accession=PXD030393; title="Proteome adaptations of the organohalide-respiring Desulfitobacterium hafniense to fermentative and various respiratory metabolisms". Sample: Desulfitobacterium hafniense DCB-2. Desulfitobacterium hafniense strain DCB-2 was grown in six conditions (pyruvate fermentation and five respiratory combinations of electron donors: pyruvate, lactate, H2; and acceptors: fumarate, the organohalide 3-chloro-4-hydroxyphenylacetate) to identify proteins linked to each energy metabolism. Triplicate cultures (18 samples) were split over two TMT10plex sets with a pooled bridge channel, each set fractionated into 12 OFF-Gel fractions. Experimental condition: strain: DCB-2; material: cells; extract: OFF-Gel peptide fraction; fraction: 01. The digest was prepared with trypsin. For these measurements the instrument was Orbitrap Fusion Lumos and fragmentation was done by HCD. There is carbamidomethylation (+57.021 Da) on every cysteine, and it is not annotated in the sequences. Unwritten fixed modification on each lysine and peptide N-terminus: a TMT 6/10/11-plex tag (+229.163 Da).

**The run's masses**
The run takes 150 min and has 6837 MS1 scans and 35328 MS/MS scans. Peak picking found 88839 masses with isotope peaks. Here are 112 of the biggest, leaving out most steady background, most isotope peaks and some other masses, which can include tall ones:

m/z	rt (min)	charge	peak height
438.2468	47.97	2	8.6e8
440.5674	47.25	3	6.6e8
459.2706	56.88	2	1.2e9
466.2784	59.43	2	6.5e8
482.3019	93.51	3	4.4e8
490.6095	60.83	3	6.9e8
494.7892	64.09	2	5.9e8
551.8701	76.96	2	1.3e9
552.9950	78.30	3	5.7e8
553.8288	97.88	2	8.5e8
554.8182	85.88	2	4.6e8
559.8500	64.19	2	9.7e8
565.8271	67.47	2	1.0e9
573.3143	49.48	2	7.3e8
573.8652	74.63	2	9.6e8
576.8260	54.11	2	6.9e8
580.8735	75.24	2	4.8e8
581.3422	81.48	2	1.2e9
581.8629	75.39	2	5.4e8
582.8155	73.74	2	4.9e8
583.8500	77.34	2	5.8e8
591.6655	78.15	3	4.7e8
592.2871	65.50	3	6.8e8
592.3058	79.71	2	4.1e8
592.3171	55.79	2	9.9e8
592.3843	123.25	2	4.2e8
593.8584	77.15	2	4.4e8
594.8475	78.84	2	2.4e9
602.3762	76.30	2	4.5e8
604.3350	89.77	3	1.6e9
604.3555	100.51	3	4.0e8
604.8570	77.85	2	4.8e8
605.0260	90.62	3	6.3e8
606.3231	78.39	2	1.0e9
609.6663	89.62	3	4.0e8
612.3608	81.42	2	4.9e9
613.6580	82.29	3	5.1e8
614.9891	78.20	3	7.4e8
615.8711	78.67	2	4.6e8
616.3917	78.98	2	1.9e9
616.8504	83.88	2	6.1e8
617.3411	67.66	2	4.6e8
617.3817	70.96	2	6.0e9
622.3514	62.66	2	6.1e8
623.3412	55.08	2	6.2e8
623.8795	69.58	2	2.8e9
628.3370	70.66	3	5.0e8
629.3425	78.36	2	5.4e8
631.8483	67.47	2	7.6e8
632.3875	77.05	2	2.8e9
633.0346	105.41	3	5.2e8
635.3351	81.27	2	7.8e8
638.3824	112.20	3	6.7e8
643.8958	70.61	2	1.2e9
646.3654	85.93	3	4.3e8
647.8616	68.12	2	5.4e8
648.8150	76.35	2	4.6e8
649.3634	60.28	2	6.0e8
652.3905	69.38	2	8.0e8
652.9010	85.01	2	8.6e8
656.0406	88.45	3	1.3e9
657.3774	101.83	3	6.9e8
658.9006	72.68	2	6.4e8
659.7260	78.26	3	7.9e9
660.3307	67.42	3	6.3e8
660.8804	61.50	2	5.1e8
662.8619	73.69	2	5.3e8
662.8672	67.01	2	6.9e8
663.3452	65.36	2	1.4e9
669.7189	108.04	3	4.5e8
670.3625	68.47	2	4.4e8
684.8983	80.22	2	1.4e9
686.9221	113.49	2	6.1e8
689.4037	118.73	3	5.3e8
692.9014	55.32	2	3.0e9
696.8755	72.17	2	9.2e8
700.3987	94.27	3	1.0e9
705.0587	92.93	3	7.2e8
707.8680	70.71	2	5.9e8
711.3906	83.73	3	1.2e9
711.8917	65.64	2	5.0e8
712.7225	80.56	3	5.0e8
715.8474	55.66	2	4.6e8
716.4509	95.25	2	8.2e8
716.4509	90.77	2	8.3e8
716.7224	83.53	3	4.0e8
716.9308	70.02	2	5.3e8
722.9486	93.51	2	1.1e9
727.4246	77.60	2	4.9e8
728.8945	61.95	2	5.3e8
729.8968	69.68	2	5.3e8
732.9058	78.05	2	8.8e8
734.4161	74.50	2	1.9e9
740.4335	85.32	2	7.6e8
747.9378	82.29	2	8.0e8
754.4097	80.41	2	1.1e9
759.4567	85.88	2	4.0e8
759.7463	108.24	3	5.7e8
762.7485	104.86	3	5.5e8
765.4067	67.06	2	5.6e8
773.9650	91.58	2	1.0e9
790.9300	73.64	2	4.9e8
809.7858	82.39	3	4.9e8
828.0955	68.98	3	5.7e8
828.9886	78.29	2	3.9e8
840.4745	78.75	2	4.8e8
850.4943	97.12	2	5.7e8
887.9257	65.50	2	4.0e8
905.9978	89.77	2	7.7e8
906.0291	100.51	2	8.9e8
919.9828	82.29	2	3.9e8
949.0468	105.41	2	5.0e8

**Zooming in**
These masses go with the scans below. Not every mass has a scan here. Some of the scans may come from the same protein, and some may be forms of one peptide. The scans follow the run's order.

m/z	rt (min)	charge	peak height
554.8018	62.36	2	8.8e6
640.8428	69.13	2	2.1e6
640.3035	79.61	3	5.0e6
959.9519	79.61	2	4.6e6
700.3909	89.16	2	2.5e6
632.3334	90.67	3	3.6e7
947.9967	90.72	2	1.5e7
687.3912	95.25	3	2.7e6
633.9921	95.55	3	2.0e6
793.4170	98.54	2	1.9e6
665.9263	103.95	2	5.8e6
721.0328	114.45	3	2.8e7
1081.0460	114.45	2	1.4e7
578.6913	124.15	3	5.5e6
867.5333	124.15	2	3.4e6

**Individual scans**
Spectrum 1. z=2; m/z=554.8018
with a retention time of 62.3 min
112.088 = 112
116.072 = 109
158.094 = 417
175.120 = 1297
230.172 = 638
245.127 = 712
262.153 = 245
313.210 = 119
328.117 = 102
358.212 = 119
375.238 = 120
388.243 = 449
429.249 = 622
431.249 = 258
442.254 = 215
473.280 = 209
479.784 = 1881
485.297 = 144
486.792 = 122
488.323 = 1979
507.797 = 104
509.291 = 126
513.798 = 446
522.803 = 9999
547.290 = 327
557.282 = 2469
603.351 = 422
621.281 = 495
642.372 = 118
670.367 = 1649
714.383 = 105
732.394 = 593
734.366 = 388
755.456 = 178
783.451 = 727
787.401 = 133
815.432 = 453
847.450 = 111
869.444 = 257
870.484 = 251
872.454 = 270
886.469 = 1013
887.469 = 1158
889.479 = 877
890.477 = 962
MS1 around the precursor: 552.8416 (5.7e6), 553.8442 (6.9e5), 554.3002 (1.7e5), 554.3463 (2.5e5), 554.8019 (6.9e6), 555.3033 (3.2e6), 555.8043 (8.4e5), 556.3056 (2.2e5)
Matched peaks: 112.09 -> imm(R-NH3), 158.09 -> y1-NH3, 175.12 -> y1, 230.17 -> intact tag, 245.13 -> y2-NH3, 262.15 -> y2, 358.21 -> y3-NH3, 375.24 -> y3, 442.25 -> b2-CH4SO, 488.32 -> y4, 522.80 -> precursor-CH4SO^2, 557.28 -> b3-CH4SO, 603.35 -> y5, 621.28 -> b3, 670.37 -> b4-CH4SO, 714.38 -> y6-H2O, 732.39 -> y6, 734.37 -> b4, 783.45 -> b5-CH4SO, 847.45 -> b5, 870.48 -> b6-CH4SO
Call: M[Oxidation]EDLISR [0.99]

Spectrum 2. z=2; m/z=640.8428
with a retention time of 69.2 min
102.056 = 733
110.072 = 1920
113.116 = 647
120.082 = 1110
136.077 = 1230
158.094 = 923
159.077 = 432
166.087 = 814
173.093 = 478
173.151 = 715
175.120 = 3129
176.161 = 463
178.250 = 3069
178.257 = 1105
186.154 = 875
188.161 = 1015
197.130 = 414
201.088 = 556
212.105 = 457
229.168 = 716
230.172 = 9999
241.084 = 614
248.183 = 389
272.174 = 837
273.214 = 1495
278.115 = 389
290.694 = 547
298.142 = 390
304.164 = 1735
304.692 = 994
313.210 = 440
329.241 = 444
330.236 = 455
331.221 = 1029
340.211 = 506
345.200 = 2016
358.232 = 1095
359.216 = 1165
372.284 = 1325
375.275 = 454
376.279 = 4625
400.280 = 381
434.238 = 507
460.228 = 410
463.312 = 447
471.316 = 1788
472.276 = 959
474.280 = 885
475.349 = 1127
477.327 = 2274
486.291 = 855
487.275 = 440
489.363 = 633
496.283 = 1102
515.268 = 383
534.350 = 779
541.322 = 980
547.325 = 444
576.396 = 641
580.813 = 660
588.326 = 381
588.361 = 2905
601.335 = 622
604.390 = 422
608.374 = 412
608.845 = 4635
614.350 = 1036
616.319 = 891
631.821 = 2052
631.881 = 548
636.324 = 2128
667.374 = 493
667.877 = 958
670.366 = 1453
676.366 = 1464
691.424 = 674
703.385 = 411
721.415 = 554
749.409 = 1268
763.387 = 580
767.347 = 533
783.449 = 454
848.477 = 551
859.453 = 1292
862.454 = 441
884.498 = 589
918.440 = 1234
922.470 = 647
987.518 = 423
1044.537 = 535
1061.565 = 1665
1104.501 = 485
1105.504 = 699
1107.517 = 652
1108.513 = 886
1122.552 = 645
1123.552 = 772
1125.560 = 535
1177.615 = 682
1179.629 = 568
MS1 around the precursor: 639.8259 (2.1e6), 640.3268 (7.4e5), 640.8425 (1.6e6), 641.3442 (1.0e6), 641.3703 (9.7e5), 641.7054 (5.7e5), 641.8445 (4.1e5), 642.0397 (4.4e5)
Matched peaks: 102.06 -> imm(E), 136.08 -> imm(Y), 158.09 -> y1-NH3, 175.12 -> y1, 230.17 -> intact tag, 304.16 -> y2, 331.22 -> a1, 359.22 -> b1, 636.32 -> b3, 721.42 -> a4, 749.41 -> b4, 848.48 -> b5, 922.47 -> y7
Call: EYNLVEER [0.98]

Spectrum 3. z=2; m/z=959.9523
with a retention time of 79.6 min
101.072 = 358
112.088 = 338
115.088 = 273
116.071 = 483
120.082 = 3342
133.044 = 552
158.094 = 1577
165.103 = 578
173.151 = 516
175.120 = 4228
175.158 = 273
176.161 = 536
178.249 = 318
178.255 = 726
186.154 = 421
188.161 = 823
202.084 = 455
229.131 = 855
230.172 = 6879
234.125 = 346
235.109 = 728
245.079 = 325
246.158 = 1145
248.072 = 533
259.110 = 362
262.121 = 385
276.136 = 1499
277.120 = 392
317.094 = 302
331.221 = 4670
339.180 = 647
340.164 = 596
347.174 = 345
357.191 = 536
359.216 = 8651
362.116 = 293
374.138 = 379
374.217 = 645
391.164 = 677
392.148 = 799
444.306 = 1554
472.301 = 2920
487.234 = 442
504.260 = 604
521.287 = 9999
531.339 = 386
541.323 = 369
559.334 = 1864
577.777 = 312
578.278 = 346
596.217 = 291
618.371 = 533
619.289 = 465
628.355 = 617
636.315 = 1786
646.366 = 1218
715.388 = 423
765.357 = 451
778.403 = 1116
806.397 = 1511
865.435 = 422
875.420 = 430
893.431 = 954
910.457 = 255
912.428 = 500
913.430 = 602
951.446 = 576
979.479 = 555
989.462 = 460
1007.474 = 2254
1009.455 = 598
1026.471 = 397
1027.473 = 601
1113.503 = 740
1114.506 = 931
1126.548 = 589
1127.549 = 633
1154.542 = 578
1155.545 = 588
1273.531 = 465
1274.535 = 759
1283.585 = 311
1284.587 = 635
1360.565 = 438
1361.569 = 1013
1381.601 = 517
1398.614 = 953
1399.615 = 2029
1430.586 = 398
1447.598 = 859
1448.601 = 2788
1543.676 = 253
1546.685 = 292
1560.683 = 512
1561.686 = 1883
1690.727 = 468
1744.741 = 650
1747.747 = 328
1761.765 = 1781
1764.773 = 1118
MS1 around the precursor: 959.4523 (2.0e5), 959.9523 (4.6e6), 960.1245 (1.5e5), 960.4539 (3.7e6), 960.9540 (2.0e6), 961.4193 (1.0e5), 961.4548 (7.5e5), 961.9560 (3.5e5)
Matched peaks: 101.07 -> imm(Q), 112.09 -> imm(R-NH3), 120.08 -> imm(F), 133.04 -> imm(C(cam)), 158.09 -> y1-NH3, 175.12 -> y1, 202.08 -> internal-SN, 229.13 -> y2-NH3, 230.17 -> intact tag, 234.13 -> internal-NF-CO, 245.08 -> internal-ED, 246.16 -> y2, 248.07 -> internal-SC, 259.11 -> internal-FE-H2O, 262.12 -> internal-NF, 276.14 -> internal-FQ, 277.12 -> internal-FE, 331.22 -> a1, 347.17 -> internal-FQA, 357.19 -> y3-NH3, 359.22 -> b1, 362.12 -> internal-CSN, 374.14 -> internal-FED-H2O, 374.22 -> y3, 391.16 -> internal-NFE, 392.15 -> internal-FED, 444.31 -> a2, 472.30 -> b2, 504.26 -> y4-NH3, 521.29 -> y4, 531.34 -> a3, 541.32 -> b3-H2O, 559.33 -> b3, 618.37 -> a4, 619.29 -> y5-NH3, 628.36 -> b4-H2O, 636.32 -> y5, 646.37 -> b4, 765.36 -> y6, 778.40 -> a5, 806.40 -> b5, 865.44 -> a6, 875.42 -> b6-H2O, 893.43 -> b6, 912.43 -> y7, 951.45 -> precursor-NH3^2, 979.48 -> a7, 989.46 -> b7-H2O, 1007.47 -> b7, 1026.47 -> y8, 1113.50 -> y9, 1114.51 -> y9 M+1, 1126.55 -> a8, 1127.55 -> a8 M+1, 1154.54 -> b8, 1155.55 -> b8 M+1, 1273.53 -> y10, 1283.59 -> b9, 1360.57 -> y11, 1398.61 -> b10, 1430.59 -> y12-NH3, 1447.60 -> y12, 1560.68 -> y13
Call: EISSCSNFEDFQAR [0.99]

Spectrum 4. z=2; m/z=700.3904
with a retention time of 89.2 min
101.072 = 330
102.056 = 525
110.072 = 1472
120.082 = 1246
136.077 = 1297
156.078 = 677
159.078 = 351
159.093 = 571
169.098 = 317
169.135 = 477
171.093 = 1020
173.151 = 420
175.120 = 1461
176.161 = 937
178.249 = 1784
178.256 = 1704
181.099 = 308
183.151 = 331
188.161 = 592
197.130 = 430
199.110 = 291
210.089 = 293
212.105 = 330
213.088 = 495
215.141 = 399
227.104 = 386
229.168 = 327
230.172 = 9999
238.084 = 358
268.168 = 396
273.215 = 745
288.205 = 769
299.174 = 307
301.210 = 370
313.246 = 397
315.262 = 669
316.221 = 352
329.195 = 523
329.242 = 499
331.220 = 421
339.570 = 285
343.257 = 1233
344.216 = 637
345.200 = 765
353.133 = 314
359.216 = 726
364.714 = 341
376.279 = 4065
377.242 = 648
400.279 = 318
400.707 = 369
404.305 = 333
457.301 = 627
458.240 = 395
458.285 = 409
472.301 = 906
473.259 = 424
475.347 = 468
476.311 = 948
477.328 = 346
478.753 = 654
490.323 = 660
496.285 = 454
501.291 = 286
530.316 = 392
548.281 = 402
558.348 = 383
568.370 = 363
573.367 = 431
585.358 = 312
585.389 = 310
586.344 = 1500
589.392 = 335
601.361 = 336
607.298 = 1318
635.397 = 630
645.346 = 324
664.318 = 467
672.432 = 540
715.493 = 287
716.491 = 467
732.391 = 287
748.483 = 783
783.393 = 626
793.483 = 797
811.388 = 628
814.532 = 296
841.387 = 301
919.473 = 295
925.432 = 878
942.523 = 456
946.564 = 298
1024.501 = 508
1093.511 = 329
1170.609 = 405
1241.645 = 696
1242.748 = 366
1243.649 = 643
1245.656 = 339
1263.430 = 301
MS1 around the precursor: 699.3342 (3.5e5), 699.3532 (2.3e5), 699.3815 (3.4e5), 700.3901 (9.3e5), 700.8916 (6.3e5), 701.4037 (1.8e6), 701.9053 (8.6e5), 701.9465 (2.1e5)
Matched peaks: 120.08 -> imm(F), 230.17 -> intact tag, 345.20 -> b1, 376.28 -> y1, 475.35 -> y2, 589.39 -> y3, 607.30 -> b3, 664.32 -> b4, 783.39 -> a5, 793.48 -> y5, 811.39 -> b5, 925.43 -> b6, 1024.50 -> b7
Call: DFDGFNVK [0.99]

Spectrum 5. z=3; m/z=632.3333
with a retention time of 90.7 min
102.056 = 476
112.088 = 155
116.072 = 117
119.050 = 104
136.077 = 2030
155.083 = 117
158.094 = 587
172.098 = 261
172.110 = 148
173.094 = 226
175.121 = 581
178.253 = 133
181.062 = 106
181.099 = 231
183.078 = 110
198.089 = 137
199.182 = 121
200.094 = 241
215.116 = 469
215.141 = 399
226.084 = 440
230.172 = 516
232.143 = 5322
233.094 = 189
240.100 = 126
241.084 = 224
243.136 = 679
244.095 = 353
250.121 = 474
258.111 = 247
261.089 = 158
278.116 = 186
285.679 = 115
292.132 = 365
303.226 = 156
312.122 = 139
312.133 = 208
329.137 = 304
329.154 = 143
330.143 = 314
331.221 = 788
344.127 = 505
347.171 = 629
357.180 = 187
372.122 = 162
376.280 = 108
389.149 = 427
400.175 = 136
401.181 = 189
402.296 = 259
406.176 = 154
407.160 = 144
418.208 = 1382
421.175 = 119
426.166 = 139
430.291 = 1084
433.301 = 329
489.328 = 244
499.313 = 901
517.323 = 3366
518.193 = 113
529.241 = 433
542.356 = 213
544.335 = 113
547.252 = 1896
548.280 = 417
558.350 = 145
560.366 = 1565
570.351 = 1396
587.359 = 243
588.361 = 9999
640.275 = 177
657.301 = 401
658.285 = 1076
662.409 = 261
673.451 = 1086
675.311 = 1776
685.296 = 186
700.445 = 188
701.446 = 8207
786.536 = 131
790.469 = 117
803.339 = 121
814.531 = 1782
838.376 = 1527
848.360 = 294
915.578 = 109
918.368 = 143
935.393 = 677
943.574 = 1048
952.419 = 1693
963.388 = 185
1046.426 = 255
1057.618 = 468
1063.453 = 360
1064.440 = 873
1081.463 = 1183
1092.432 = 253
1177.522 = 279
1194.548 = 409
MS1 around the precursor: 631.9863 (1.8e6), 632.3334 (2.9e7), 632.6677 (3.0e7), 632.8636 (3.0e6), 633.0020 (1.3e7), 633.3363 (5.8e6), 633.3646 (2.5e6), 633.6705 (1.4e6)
Matched peaks: 102.06 -> imm(E), 112.09 -> imm(R-NH3), 136.08 -> imm(Y), 158.09 -> y1-NH3, 175.12 -> y1, 215.12 -> y2-NH3, 215.14 -> internal-LE-CO, 226.08 -> internal-EN-H2O, 230.17 -> intact tag, 232.14 -> y2, 240.10 -> internal-QE-H2O, 243.14 -> internal-LE, 244.10 -> internal-EN, 250.12 -> internal-NY-CO, 258.11 -> internal-QE, 278.12 -> internal-NY, 292.13 -> internal-YQ, 303.23 -> a1, 330.14 -> y3-NH3, 331.22 -> b1, 347.17 -> y3, 357.18 -> internal-LEN, 389.15 -> internal-ENY-H2O, 401.18 -> y4-NH3, 402.30 -> a2, 406.18 -> internal-NYQ, 407.16 -> internal-ENY, 418.21 -> y4, 421.18 -> internal-YQE, 430.29 -> b2, 489.33 -> a3, 499.31 -> b3-H2O, 517.32 -> b3, 529.24 -> y5-H2O, 547.25 -> y5, 560.37 -> a4, 570.35 -> b4-H2O, 588.36 -> b4, 657.30 -> y6-H2O, 658.29 -> y6-NH3, 673.45 -> a5, 675.31 -> y6, 701.45 -> b5, 786.54 -> a6, 814.53 -> b6, 838.38 -> y7, 915.58 -> a7, 935.39 -> y8-NH3, 943.57 -> b7, 952.42 -> y8, 1057.62 -> b8, 1063.45 -> y9-H2O, 1064.44 -> y9-NH3, 1081.46 -> y9, 1177.52 -> y10-NH3, 1194.55 -> y10
Call: TVSAILENYQEADGR [0.99]

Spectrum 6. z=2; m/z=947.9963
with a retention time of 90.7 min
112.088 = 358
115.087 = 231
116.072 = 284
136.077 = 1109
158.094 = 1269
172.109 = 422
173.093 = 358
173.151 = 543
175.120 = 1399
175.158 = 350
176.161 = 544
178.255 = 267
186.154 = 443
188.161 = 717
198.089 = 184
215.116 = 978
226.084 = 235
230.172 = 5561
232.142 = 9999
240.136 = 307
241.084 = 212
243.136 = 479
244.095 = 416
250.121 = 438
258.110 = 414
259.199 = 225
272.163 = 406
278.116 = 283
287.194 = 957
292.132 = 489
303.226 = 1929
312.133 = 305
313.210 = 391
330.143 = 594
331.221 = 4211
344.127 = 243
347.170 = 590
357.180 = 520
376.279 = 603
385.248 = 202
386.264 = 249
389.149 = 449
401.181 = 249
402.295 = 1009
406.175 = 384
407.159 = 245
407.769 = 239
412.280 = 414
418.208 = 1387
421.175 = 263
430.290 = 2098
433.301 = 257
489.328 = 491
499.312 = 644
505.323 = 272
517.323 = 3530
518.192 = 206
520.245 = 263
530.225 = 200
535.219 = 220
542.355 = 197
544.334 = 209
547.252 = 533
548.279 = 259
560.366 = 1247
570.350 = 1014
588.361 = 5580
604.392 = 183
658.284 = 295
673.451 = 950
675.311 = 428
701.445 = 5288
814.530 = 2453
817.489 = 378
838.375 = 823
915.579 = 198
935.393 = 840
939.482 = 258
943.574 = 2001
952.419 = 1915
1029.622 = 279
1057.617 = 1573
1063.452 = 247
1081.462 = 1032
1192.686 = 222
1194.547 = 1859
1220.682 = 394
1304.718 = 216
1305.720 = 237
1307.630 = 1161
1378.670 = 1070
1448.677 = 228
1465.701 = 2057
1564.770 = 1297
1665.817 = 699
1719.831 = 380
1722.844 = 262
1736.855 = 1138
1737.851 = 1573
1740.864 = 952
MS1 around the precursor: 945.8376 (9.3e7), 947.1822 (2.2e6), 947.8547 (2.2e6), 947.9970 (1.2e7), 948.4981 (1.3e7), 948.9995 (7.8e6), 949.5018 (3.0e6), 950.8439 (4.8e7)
The same neutral mass as scan 5, in a different charge state and at about the same time. The peaks in common include that scan's y3, y4, y5, y6, y7, y8, y9 and y10.
Matched peaks: 112.09 -> imm(R-NH3), 136.08 -> imm(Y), 158.09 -> y1-NH3, 175.12 -> y1, 215.12 -> y2-NH3, 226.08 -> internal-EN-H2O, 230.17 -> intact tag, 232.14 -> y2, 243.14 -> internal-LE, 244.10 -> internal-EN, 250.12 -> internal-NY-CO, 258.11 -> internal-QE, 272.16 -> internal-SAI, 278.12 -> internal-NY, 292.13 -> internal-YQ, 303.23 -> a1, 330.14 -> y3-NH3, 331.22 -> b1, 347.17 -> y3, 357.18 -> internal-LEN, 385.25 -> internal-SAIL, 389.15 -> internal-ENY-H2O, 401.18 -> y4-NH3, 402.30 -> a2, 406.18 -> internal-NYQ, 407.16 -> internal-ENY, 412.28 -> b2-H2O, 418.21 -> y4, 421.18 -> internal-YQE, 430.29 -> b2, 489.33 -> a3, 499.31 -> b3-H2O, 517.32 -> b3, 520.25 -> internal-LENY, 530.23 -> y5-NH3, 535.22 -> internal-ENYQ, 547.25 -> y5, 560.37 -> a4, 570.35 -> b4-H2O, 588.36 -> b4, 658.28 -> y6-NH3, 673.45 -> a5, 675.31 -> y6, 701.45 -> b5, 814.53 -> b6, 838.38 -> y7, 915.58 -> a7, 935.39 -> y8-NH3, 939.48 -> precursor-NH3^2, 943.57 -> b7, 952.42 -> y8, 1029.62 -> a8, 1057.62 -> b8, 1063.45 -> y9-H2O, 1081.46 -> y9, 1192.69 -> a9, 1194.55 -> y10, 1220.68 -> b9, 1307.63 -> y11, 1378.67 -> y12, 1448.68 -> y13-NH3, 1465.70 -> y13, 1564.77 -> y14
Call: TVSAILENYQEADGR [0.99]

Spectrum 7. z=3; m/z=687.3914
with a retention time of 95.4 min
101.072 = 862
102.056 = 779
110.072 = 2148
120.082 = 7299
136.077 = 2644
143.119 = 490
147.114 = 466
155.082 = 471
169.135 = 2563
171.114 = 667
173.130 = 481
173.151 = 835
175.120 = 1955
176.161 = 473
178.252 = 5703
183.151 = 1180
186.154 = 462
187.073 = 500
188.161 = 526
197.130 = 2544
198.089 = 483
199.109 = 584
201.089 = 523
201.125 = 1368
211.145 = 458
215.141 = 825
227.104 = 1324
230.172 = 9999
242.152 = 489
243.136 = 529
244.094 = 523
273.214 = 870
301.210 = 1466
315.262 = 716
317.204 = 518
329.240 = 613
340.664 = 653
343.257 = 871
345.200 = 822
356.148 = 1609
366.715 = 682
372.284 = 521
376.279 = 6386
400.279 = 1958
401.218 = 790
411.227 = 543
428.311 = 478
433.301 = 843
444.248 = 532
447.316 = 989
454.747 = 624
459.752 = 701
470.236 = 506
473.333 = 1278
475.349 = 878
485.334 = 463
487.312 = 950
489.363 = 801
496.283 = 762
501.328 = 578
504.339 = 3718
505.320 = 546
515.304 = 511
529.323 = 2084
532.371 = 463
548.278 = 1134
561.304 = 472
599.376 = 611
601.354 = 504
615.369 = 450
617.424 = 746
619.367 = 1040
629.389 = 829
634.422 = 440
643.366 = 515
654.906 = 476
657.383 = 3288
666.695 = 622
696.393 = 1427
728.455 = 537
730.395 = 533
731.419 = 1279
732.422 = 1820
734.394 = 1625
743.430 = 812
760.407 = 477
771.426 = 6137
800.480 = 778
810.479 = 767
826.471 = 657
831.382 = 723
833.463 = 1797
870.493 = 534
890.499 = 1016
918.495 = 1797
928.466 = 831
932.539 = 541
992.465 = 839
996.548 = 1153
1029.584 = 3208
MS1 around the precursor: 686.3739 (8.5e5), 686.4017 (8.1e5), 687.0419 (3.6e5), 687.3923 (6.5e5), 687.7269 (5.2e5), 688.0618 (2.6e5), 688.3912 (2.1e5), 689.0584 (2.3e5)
Matched peaks: 101.07 -> imm(Q), 102.06 -> imm(E), 120.08 -> imm(F), 230.17 -> intact tag, 273.21 -> a1, 301.21 -> b1, 372.28 -> a2, 376.28 -> y1, 400.28 -> b2, 411.23 -> internal-PVVD, 487.31 -> y2-NH3, 501.33 -> a3, 504.34 -> y2, 529.32 -> b3, 601.35 -> y3-H2O, 619.37 -> y3, 629.39 -> a4, 657.38 -> b4, 734.39 -> y4, 743.43 -> a5, 771.43 -> b5, 833.46 -> y5, 890.50 -> a6, 918.50 -> b6, 932.54 -> y6, 1029.58 -> y7
Call: AVEQNFIPVVDDQK [0.99]

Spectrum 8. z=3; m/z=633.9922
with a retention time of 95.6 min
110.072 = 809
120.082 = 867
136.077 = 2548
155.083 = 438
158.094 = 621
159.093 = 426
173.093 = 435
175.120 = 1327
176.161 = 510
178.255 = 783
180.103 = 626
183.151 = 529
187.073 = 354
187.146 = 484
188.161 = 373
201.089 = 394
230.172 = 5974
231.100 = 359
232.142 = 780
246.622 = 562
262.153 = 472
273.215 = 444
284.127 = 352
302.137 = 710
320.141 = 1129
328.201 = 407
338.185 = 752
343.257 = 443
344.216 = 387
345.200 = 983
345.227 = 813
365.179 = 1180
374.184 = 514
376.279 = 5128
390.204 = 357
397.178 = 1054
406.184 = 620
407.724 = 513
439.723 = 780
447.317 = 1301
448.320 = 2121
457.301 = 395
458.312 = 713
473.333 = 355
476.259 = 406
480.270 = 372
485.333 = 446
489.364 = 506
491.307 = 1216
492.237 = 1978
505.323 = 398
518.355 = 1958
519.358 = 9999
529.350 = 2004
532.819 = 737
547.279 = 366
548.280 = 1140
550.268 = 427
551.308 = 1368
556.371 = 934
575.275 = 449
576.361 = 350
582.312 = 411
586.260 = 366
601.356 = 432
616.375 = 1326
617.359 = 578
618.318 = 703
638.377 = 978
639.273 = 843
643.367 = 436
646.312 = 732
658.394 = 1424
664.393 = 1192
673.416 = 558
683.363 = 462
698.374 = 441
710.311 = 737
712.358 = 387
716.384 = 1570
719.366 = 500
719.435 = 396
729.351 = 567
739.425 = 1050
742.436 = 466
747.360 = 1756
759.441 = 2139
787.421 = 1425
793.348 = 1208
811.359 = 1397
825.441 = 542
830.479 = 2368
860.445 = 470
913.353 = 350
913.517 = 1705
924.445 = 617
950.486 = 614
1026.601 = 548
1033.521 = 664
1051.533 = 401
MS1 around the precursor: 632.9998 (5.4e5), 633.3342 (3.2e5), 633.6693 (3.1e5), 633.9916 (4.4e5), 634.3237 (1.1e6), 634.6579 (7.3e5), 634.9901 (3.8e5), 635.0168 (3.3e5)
Matched peaks: 136.08 -> imm(Y), 158.09 -> y1-NH3, 175.12 -> y1, 230.17 -> intact tag, 338.19 -> y2, 480.27 -> b2, 551.31 -> b3, 664.39 -> b4, 913.35 -> y7, 950.49 -> precursor^2
Call: YSAIPLIDDQGCYR [0.90]

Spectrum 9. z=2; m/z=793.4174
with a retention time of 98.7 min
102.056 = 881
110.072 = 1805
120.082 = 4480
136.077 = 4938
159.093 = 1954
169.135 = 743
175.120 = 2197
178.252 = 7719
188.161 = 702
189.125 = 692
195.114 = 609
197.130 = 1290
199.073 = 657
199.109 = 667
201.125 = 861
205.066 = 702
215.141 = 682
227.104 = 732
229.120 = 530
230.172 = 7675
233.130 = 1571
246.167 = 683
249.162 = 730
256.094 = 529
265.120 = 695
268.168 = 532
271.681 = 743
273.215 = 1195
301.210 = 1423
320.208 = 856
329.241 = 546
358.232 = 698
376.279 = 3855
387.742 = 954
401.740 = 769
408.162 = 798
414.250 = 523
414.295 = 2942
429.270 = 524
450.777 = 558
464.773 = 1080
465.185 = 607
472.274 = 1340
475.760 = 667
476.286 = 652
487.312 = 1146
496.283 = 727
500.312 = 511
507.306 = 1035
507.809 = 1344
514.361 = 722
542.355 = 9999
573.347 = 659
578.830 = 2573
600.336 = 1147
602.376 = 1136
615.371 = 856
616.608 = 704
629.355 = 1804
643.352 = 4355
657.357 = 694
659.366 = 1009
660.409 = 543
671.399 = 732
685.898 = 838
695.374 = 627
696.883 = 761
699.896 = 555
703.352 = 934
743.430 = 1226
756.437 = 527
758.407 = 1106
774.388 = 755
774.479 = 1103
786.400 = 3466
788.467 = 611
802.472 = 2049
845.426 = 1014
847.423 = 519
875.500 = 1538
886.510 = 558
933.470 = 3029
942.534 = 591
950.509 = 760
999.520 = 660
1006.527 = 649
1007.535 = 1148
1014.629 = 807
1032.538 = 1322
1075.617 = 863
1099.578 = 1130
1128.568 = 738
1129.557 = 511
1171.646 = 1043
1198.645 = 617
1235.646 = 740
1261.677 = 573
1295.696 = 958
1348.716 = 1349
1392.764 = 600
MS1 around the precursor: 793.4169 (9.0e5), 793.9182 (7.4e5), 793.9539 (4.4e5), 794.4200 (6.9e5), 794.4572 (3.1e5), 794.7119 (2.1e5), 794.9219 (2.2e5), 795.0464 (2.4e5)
Matched peaks: 102.06 -> imm(E), 136.08 -> imm(Y), 189.13 -> y2, 230.17 -> intact tag, 273.22 -> a1, 301.21 -> b1, 414.30 -> b2, 514.36 -> a3, 542.36 -> b3, 774.48 -> a5, 802.47 -> b5, 942.53 -> b7-CH4SO, 1006.53 -> b7
Call: ALQPYM[Oxidation]GVEYIG [0.98]

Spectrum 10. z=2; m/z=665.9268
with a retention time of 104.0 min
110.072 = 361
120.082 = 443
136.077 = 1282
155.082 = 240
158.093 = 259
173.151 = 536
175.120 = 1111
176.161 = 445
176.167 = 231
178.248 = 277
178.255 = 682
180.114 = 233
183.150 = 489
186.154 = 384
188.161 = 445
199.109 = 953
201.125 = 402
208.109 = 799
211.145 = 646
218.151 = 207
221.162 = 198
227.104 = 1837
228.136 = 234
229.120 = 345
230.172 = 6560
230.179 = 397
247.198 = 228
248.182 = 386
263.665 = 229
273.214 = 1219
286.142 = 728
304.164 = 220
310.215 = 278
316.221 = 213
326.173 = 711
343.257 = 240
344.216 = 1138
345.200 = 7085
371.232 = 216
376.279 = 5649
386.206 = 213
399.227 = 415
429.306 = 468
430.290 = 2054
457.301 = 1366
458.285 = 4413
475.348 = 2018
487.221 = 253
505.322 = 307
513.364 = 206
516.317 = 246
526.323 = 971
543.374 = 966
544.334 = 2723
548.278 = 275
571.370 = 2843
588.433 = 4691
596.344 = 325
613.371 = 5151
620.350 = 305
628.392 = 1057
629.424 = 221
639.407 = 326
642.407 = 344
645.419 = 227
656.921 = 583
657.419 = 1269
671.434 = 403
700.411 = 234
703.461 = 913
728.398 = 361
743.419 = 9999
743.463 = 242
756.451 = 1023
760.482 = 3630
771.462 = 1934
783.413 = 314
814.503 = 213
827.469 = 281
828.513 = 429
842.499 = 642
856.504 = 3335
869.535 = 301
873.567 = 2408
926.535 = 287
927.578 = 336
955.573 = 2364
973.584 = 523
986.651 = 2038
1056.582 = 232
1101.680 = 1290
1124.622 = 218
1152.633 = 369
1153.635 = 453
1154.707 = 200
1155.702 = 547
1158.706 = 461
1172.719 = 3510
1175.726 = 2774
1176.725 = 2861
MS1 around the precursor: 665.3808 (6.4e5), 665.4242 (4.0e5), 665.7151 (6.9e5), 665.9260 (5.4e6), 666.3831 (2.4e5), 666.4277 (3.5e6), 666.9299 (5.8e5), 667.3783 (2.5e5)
Matched peaks: 201.13 -> internal-DL-CO, 229.12 -> internal-DL, 230.17 -> intact tag, 286.14 -> internal-LGD, 345.20 -> b1, 376.28 -> y1, 399.23 -> internal-LLGD, 430.29 -> a2, 458.29 -> b2, 475.35 -> y2, 543.37 -> a3, 571.37 -> b3, 588.43 -> y3, 628.39 -> b4, 656.92 -> precursor-H2O^2, 657.42 -> precursor-NH3^2, 703.46 -> y4, 743.42 -> b5, 743.46 -> y5-NH3, 760.48 -> y5, 828.51 -> a6, 856.50 -> b6, 873.57 -> y6, 927.58 -> a7, 955.57 -> b7, 986.65 -> y7
Call: DLLGDLVK [0.99]

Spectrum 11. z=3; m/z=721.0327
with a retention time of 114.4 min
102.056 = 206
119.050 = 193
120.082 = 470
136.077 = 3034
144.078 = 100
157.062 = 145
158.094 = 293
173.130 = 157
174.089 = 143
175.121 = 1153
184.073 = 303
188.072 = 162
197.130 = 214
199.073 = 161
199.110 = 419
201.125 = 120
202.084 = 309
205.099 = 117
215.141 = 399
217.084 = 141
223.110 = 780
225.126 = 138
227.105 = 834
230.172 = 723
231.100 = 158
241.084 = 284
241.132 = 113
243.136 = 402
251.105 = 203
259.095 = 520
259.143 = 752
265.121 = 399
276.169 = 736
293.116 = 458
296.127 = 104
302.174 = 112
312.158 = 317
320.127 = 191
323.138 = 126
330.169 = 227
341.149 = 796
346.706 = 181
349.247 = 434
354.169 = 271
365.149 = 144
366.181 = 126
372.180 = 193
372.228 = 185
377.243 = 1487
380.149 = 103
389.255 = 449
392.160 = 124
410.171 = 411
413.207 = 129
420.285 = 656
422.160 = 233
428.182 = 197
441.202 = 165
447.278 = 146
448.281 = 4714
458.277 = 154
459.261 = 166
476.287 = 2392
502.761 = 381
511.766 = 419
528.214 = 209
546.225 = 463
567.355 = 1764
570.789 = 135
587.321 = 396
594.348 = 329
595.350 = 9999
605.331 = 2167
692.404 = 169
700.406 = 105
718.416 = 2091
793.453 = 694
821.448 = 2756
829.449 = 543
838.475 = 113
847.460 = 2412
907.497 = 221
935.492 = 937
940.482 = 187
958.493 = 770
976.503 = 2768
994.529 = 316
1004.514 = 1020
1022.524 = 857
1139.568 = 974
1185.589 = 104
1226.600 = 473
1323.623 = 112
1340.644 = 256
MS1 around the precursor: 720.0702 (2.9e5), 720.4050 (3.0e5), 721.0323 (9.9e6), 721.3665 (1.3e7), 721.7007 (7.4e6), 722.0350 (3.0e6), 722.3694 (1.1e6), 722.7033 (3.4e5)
Matched peaks: 102.06 -> imm(E), 120.08 -> imm(F), 136.08 -> imm(Y), 158.09 -> y1-NH3, 173.13 -> internal-SL-CO, 174.09 -> internal-NS-CO, 175.12 -> y1, 184.07 -> internal-NS-H2O, 197.13 -> internal-LT-H2O, 199.07 -> internal-ES-H2O, 199.11 -> internal-PE-CO, 201.13 -> internal-SL, 202.08 -> internal-NS, 215.14 -> internal-LT, 217.08 -> internal-ES, 223.11 -> internal-SY-CO, 225.13 -> internal-EL-H2O, 227.11 -> internal-PE, 230.17 -> intact tag, 231.10 -> internal-EE-CO, 241.08 -> internal-EE-H2O, 243.14 -> internal-EL, 251.11 -> internal-SY, 259.10 -> internal-EE, 259.14 -> y2-NH3, 265.12 -> internal-YE-CO, 276.17 -> y2, 293.12 -> internal-YE, 302.17 -> internal-SLT, 312.16 -> internal-LES-H2O, 323.14 -> internal-PEN-H2O, 330.17 -> internal-LES, 341.15 -> internal-PEN, 349.25 -> a1, 354.17 -> internal-EEL-H2O, 365.15 -> internal-NSY, 372.18 -> internal-EEL, 372.23 -> y3-NH3, 377.24 -> b1, 380.15 -> internal-SYE, 389.26 -> y3, 420.29 -> a2, 422.16 -> internal-YEE, 428.18 -> internal-PENS, 448.28 -> b2, 458.28 -> y4-H2O, 459.26 -> y4-NH3, 476.29 -> y4, 567.36 -> a3, 587.32 -> y5-H2O, 595.35 -> b3, 605.33 -> y5, 692.40 -> b4, 700.41 -> y6-H2O, 718.42 -> y6, 793.45 -> a5, 821.45 -> b5, 829.45 -> y7-H2O, 847.46 -> y7, 907.50 -> a6, 935.49 -> b6, 958.49 -> y8-H2O, 976.50 -> y8, 994.53 -> a7, 1004.51 -> b7-H2O, 1022.52 -> b7, 1139.57 -> y9, 1185.59 -> b8, 1226.60 -> y10, 1323.62 -> y11-NH3, 1340.64 -> y11
Call: FAFPENSYEELESLTR [0.99]

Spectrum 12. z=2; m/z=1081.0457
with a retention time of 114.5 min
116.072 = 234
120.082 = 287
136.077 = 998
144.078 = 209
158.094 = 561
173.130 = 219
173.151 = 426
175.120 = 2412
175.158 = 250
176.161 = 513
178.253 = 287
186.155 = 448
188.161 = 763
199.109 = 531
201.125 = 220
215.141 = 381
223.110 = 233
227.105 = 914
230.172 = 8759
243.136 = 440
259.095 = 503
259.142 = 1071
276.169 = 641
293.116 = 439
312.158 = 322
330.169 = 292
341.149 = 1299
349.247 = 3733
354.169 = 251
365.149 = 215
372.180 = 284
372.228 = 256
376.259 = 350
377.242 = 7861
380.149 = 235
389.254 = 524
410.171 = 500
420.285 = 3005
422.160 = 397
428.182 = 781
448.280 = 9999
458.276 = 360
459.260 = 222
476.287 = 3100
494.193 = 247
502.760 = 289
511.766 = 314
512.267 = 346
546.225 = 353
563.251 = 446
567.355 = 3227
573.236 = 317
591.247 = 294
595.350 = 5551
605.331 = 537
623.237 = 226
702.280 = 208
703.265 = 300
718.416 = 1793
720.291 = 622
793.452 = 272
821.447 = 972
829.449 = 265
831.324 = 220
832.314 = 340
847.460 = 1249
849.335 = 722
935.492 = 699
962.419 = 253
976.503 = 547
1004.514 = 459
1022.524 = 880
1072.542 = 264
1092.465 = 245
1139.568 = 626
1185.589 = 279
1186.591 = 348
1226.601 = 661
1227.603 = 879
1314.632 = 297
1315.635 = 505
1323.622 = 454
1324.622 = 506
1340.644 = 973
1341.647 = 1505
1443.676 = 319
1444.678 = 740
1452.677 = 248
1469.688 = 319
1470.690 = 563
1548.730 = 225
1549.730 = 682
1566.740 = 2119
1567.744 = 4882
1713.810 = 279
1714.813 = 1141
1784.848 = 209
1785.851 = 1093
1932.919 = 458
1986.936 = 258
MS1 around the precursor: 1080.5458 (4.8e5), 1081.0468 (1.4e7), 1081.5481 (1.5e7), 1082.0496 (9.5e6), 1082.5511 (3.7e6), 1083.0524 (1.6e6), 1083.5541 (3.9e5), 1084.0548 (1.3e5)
Same neutral mass as scan 11, in a different charge state and at about the same time. Shared peaks include that scan's y4, y5, y6, y7, y8, y9, y10 and y11.
Matched peaks: 120.08 -> imm(F), 136.08 -> imm(Y), 158.09 -> y1-NH3, 173.13 -> internal-SL-CO, 175.12 -> y1, 199.11 -> internal-PE-CO, 201.13 -> internal-SL, 215.14 -> internal-LT, 227.11 -> internal-PE, 230.17 -> intact tag, 243.14 -> internal-EL, 259.10 -> internal-EE, 259.14 -> y2-NH3, 276.17 -> y2, 293.12 -> internal-YE, 312.16 -> internal-LES-H2O, 330.17 -> internal-LES, 341.15 -> internal-PEN, 349.25 -> a1, 354.17 -> internal-EEL-H2O, 365.15 -> internal-NSY, 372.18 -> internal-EEL, 372.23 -> y3-NH3, 377.24 -> b1, 380.15 -> internal-SYE, 389.25 -> y3, 420.29 -> a2, 422.16 -> internal-YEE, 428.18 -> internal-PENS, 448.28 -> b2, 458.28 -> y4-H2O, 459.26 -> y4-NH3, 476.29 -> y4, 494.19 -> internal-ENSY, 567.36 -> a3, 591.25 -> internal-PENSY, 595.35 -> b3, 605.33 -> y5, 718.42 -> y6, 720.29 -> internal-PENSYE, 793.45 -> a5, 821.45 -> b5, 829.45 -> y7-H2O, 847.46 -> y7, 935.49 -> b6, 976.50 -> y8, 1004.51 -> b7-H2O, 1022.52 -> b7, 1072.54 -> precursor-NH3^2, 1139.57 -> y9, 1185.59 -> b8, 1186.59 -> b8 M+1, 1226.60 -> y10, 1227.60 -> y10 M+1, 1314.63 -> b9, 1323.62 -> y11-NH3, 1324.62 -> y11-NH3 M+1, 1340.64 -> y11, 1341.65 -> y11 M+1, 1443.68 -> b10, 1469.69 -> y12, 1470.69 -> y12 M+1, 1548.73 -> y13-H2O, 1566.74 -> y13, 1713.81 -> y14, 1784.85 -> y15
Call: FAFPENSYEELESLTR [0.99]

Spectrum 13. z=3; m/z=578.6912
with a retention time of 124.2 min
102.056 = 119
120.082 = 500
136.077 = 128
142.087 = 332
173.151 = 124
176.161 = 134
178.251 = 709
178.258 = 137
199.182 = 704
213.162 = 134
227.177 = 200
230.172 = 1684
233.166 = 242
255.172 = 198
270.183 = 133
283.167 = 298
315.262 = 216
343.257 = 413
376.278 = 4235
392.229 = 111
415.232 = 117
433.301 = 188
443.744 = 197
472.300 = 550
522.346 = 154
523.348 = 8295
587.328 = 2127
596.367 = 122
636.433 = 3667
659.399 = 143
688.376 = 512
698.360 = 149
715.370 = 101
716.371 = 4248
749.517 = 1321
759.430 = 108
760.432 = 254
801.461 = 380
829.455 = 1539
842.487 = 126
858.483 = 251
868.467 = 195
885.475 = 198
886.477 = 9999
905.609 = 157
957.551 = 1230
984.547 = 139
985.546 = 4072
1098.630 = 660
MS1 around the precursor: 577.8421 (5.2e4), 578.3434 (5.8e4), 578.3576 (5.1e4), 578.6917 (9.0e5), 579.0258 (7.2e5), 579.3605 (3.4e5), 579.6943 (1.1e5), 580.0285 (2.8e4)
Matched peaks: 102.06 -> imm(E), 120.08 -> imm(F), 199.18 -> internal-LL-CO, 213.16 -> internal-VL, 227.18 -> internal-LL, 230.17 -> intact tag, 270.18 -> internal-LGV, 315.26 -> a1, 343.26 -> b1, 376.28 -> y1, 472.30 -> b2, 523.35 -> y2, 587.33 -> b3, 636.43 -> y3, 688.38 -> a4, 698.36 -> b4-H2O, 716.37 -> b4, 749.52 -> y4, 801.46 -> a5, 829.46 -> b5, 858.48 -> a6, 868.47 -> b6-H2O, 886.48 -> b6, 905.61 -> y6, 957.55 -> a7, 985.55 -> b7, 1098.63 -> b8
Call: LEDELGVLLFK [0.99]

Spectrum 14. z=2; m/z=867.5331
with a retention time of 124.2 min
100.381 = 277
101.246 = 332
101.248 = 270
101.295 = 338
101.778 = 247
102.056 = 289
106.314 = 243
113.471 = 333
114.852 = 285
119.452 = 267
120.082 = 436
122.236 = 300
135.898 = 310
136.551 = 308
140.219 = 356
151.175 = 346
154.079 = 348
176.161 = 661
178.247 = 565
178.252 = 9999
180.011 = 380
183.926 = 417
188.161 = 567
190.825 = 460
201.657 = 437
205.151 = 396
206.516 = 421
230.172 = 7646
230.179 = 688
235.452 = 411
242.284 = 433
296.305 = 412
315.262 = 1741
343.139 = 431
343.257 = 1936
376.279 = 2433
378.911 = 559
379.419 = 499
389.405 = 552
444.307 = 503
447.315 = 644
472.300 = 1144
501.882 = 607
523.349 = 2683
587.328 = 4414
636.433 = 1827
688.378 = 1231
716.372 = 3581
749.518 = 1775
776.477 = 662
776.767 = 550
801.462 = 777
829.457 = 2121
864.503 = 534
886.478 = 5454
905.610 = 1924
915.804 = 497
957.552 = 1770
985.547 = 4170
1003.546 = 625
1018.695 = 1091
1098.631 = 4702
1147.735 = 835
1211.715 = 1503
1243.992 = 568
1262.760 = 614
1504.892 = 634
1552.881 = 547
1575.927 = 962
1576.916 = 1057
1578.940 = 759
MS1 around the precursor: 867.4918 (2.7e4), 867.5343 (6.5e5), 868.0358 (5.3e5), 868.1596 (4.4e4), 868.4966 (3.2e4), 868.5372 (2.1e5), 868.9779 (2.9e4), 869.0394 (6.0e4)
The same neutral mass as scan 13, at another charge and at about the same time. Recurring here: that scan's b6, b7, b8, y1, y2, y3, y4 and y6.
Matched peaks: 102.06 -> imm(E), 120.08 -> imm(F), 230.17 -> intact tag, 315.26 -> a1, 343.26 -> b1, 376.28 -> y1, 444.31 -> a2, 472.30 -> b2, 523.35 -> y2, 587.33 -> b3, 636.43 -> y3, 688.38 -> a4, 716.37 -> b4, 749.52 -> y4, 801.46 -> a5, 829.46 -> b5, 886.48 -> b6, 905.61 -> y6, 957.55 -> a7, 985.55 -> b7, 1018.70 -> y7, 1098.63 -> b8, 1147.74 -> y8, 1211.72 -> b9, 1262.76 -> y9
Call: LEDELGVLLFK [0.99]

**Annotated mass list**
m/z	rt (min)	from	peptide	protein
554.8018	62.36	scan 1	M[Oxidation]EDLISR	CBS domain containing protein (B8G2K8)
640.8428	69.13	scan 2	EYNLVEER	Metal dependent phosphohydrolase (B8FZL6)
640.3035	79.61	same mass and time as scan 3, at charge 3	EISSCSNFEDFQAR	serS
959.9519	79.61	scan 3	EISSCSNFEDFQAR	serS
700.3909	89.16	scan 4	DFDGFNVK	Metal dependent phosphohydrolase (B8FZL6)
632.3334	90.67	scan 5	TVSAILENYQEADGR	serS
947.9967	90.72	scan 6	TVSAILENYQEADGR	serS
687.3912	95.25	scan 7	AVEQNFIPVVDDQK	CBS domain containing protein (B8G2K8)
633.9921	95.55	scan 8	YSAIPLIDDQGCYR	CBS domain containing protein (B8G2K8)
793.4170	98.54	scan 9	ALQPYM[Oxidation]GVEYIG	serS
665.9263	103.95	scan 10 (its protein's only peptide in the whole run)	DLLGDLVK	Riboflavin biosynthesis protein RibD (B8FXB3) (rests on one peptide)
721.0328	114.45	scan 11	FAFPENSYEELESLTR	serS
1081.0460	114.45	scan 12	FAFPENSYEELESLTR	serS
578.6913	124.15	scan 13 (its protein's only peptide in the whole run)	LEDELGVLLFK	Transcriptional regulator, LysR family (B8G0C5) (rests on one peptide)
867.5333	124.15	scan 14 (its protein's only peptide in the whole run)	LEDELGVLLFK	Transcriptional regulator, LysR family (B8G0C5) (rests on one peptide)

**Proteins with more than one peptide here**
- Scans 1, 7 and 8: 3 peptides of CBS domain containing protein (Dhaf_3340, B8G2K8). These scans cover residues 34-47 and 93-113 of its 142 residues.
- Scans 2 and 4: 2 peptides of Metal dependent phosphohydrolase (Dhaf_1030, B8FZL6). These scans cover residues 90-97 and 337-344 of its 353 residues.
- Scans 3, 5, 6, 9, 11 and 12: 4 peptides of Serine--tRNA ligase (serS, B8FXX3). These scans cover residues 287-302, 347-360, 390-404 and 410-421 of its 421 residues.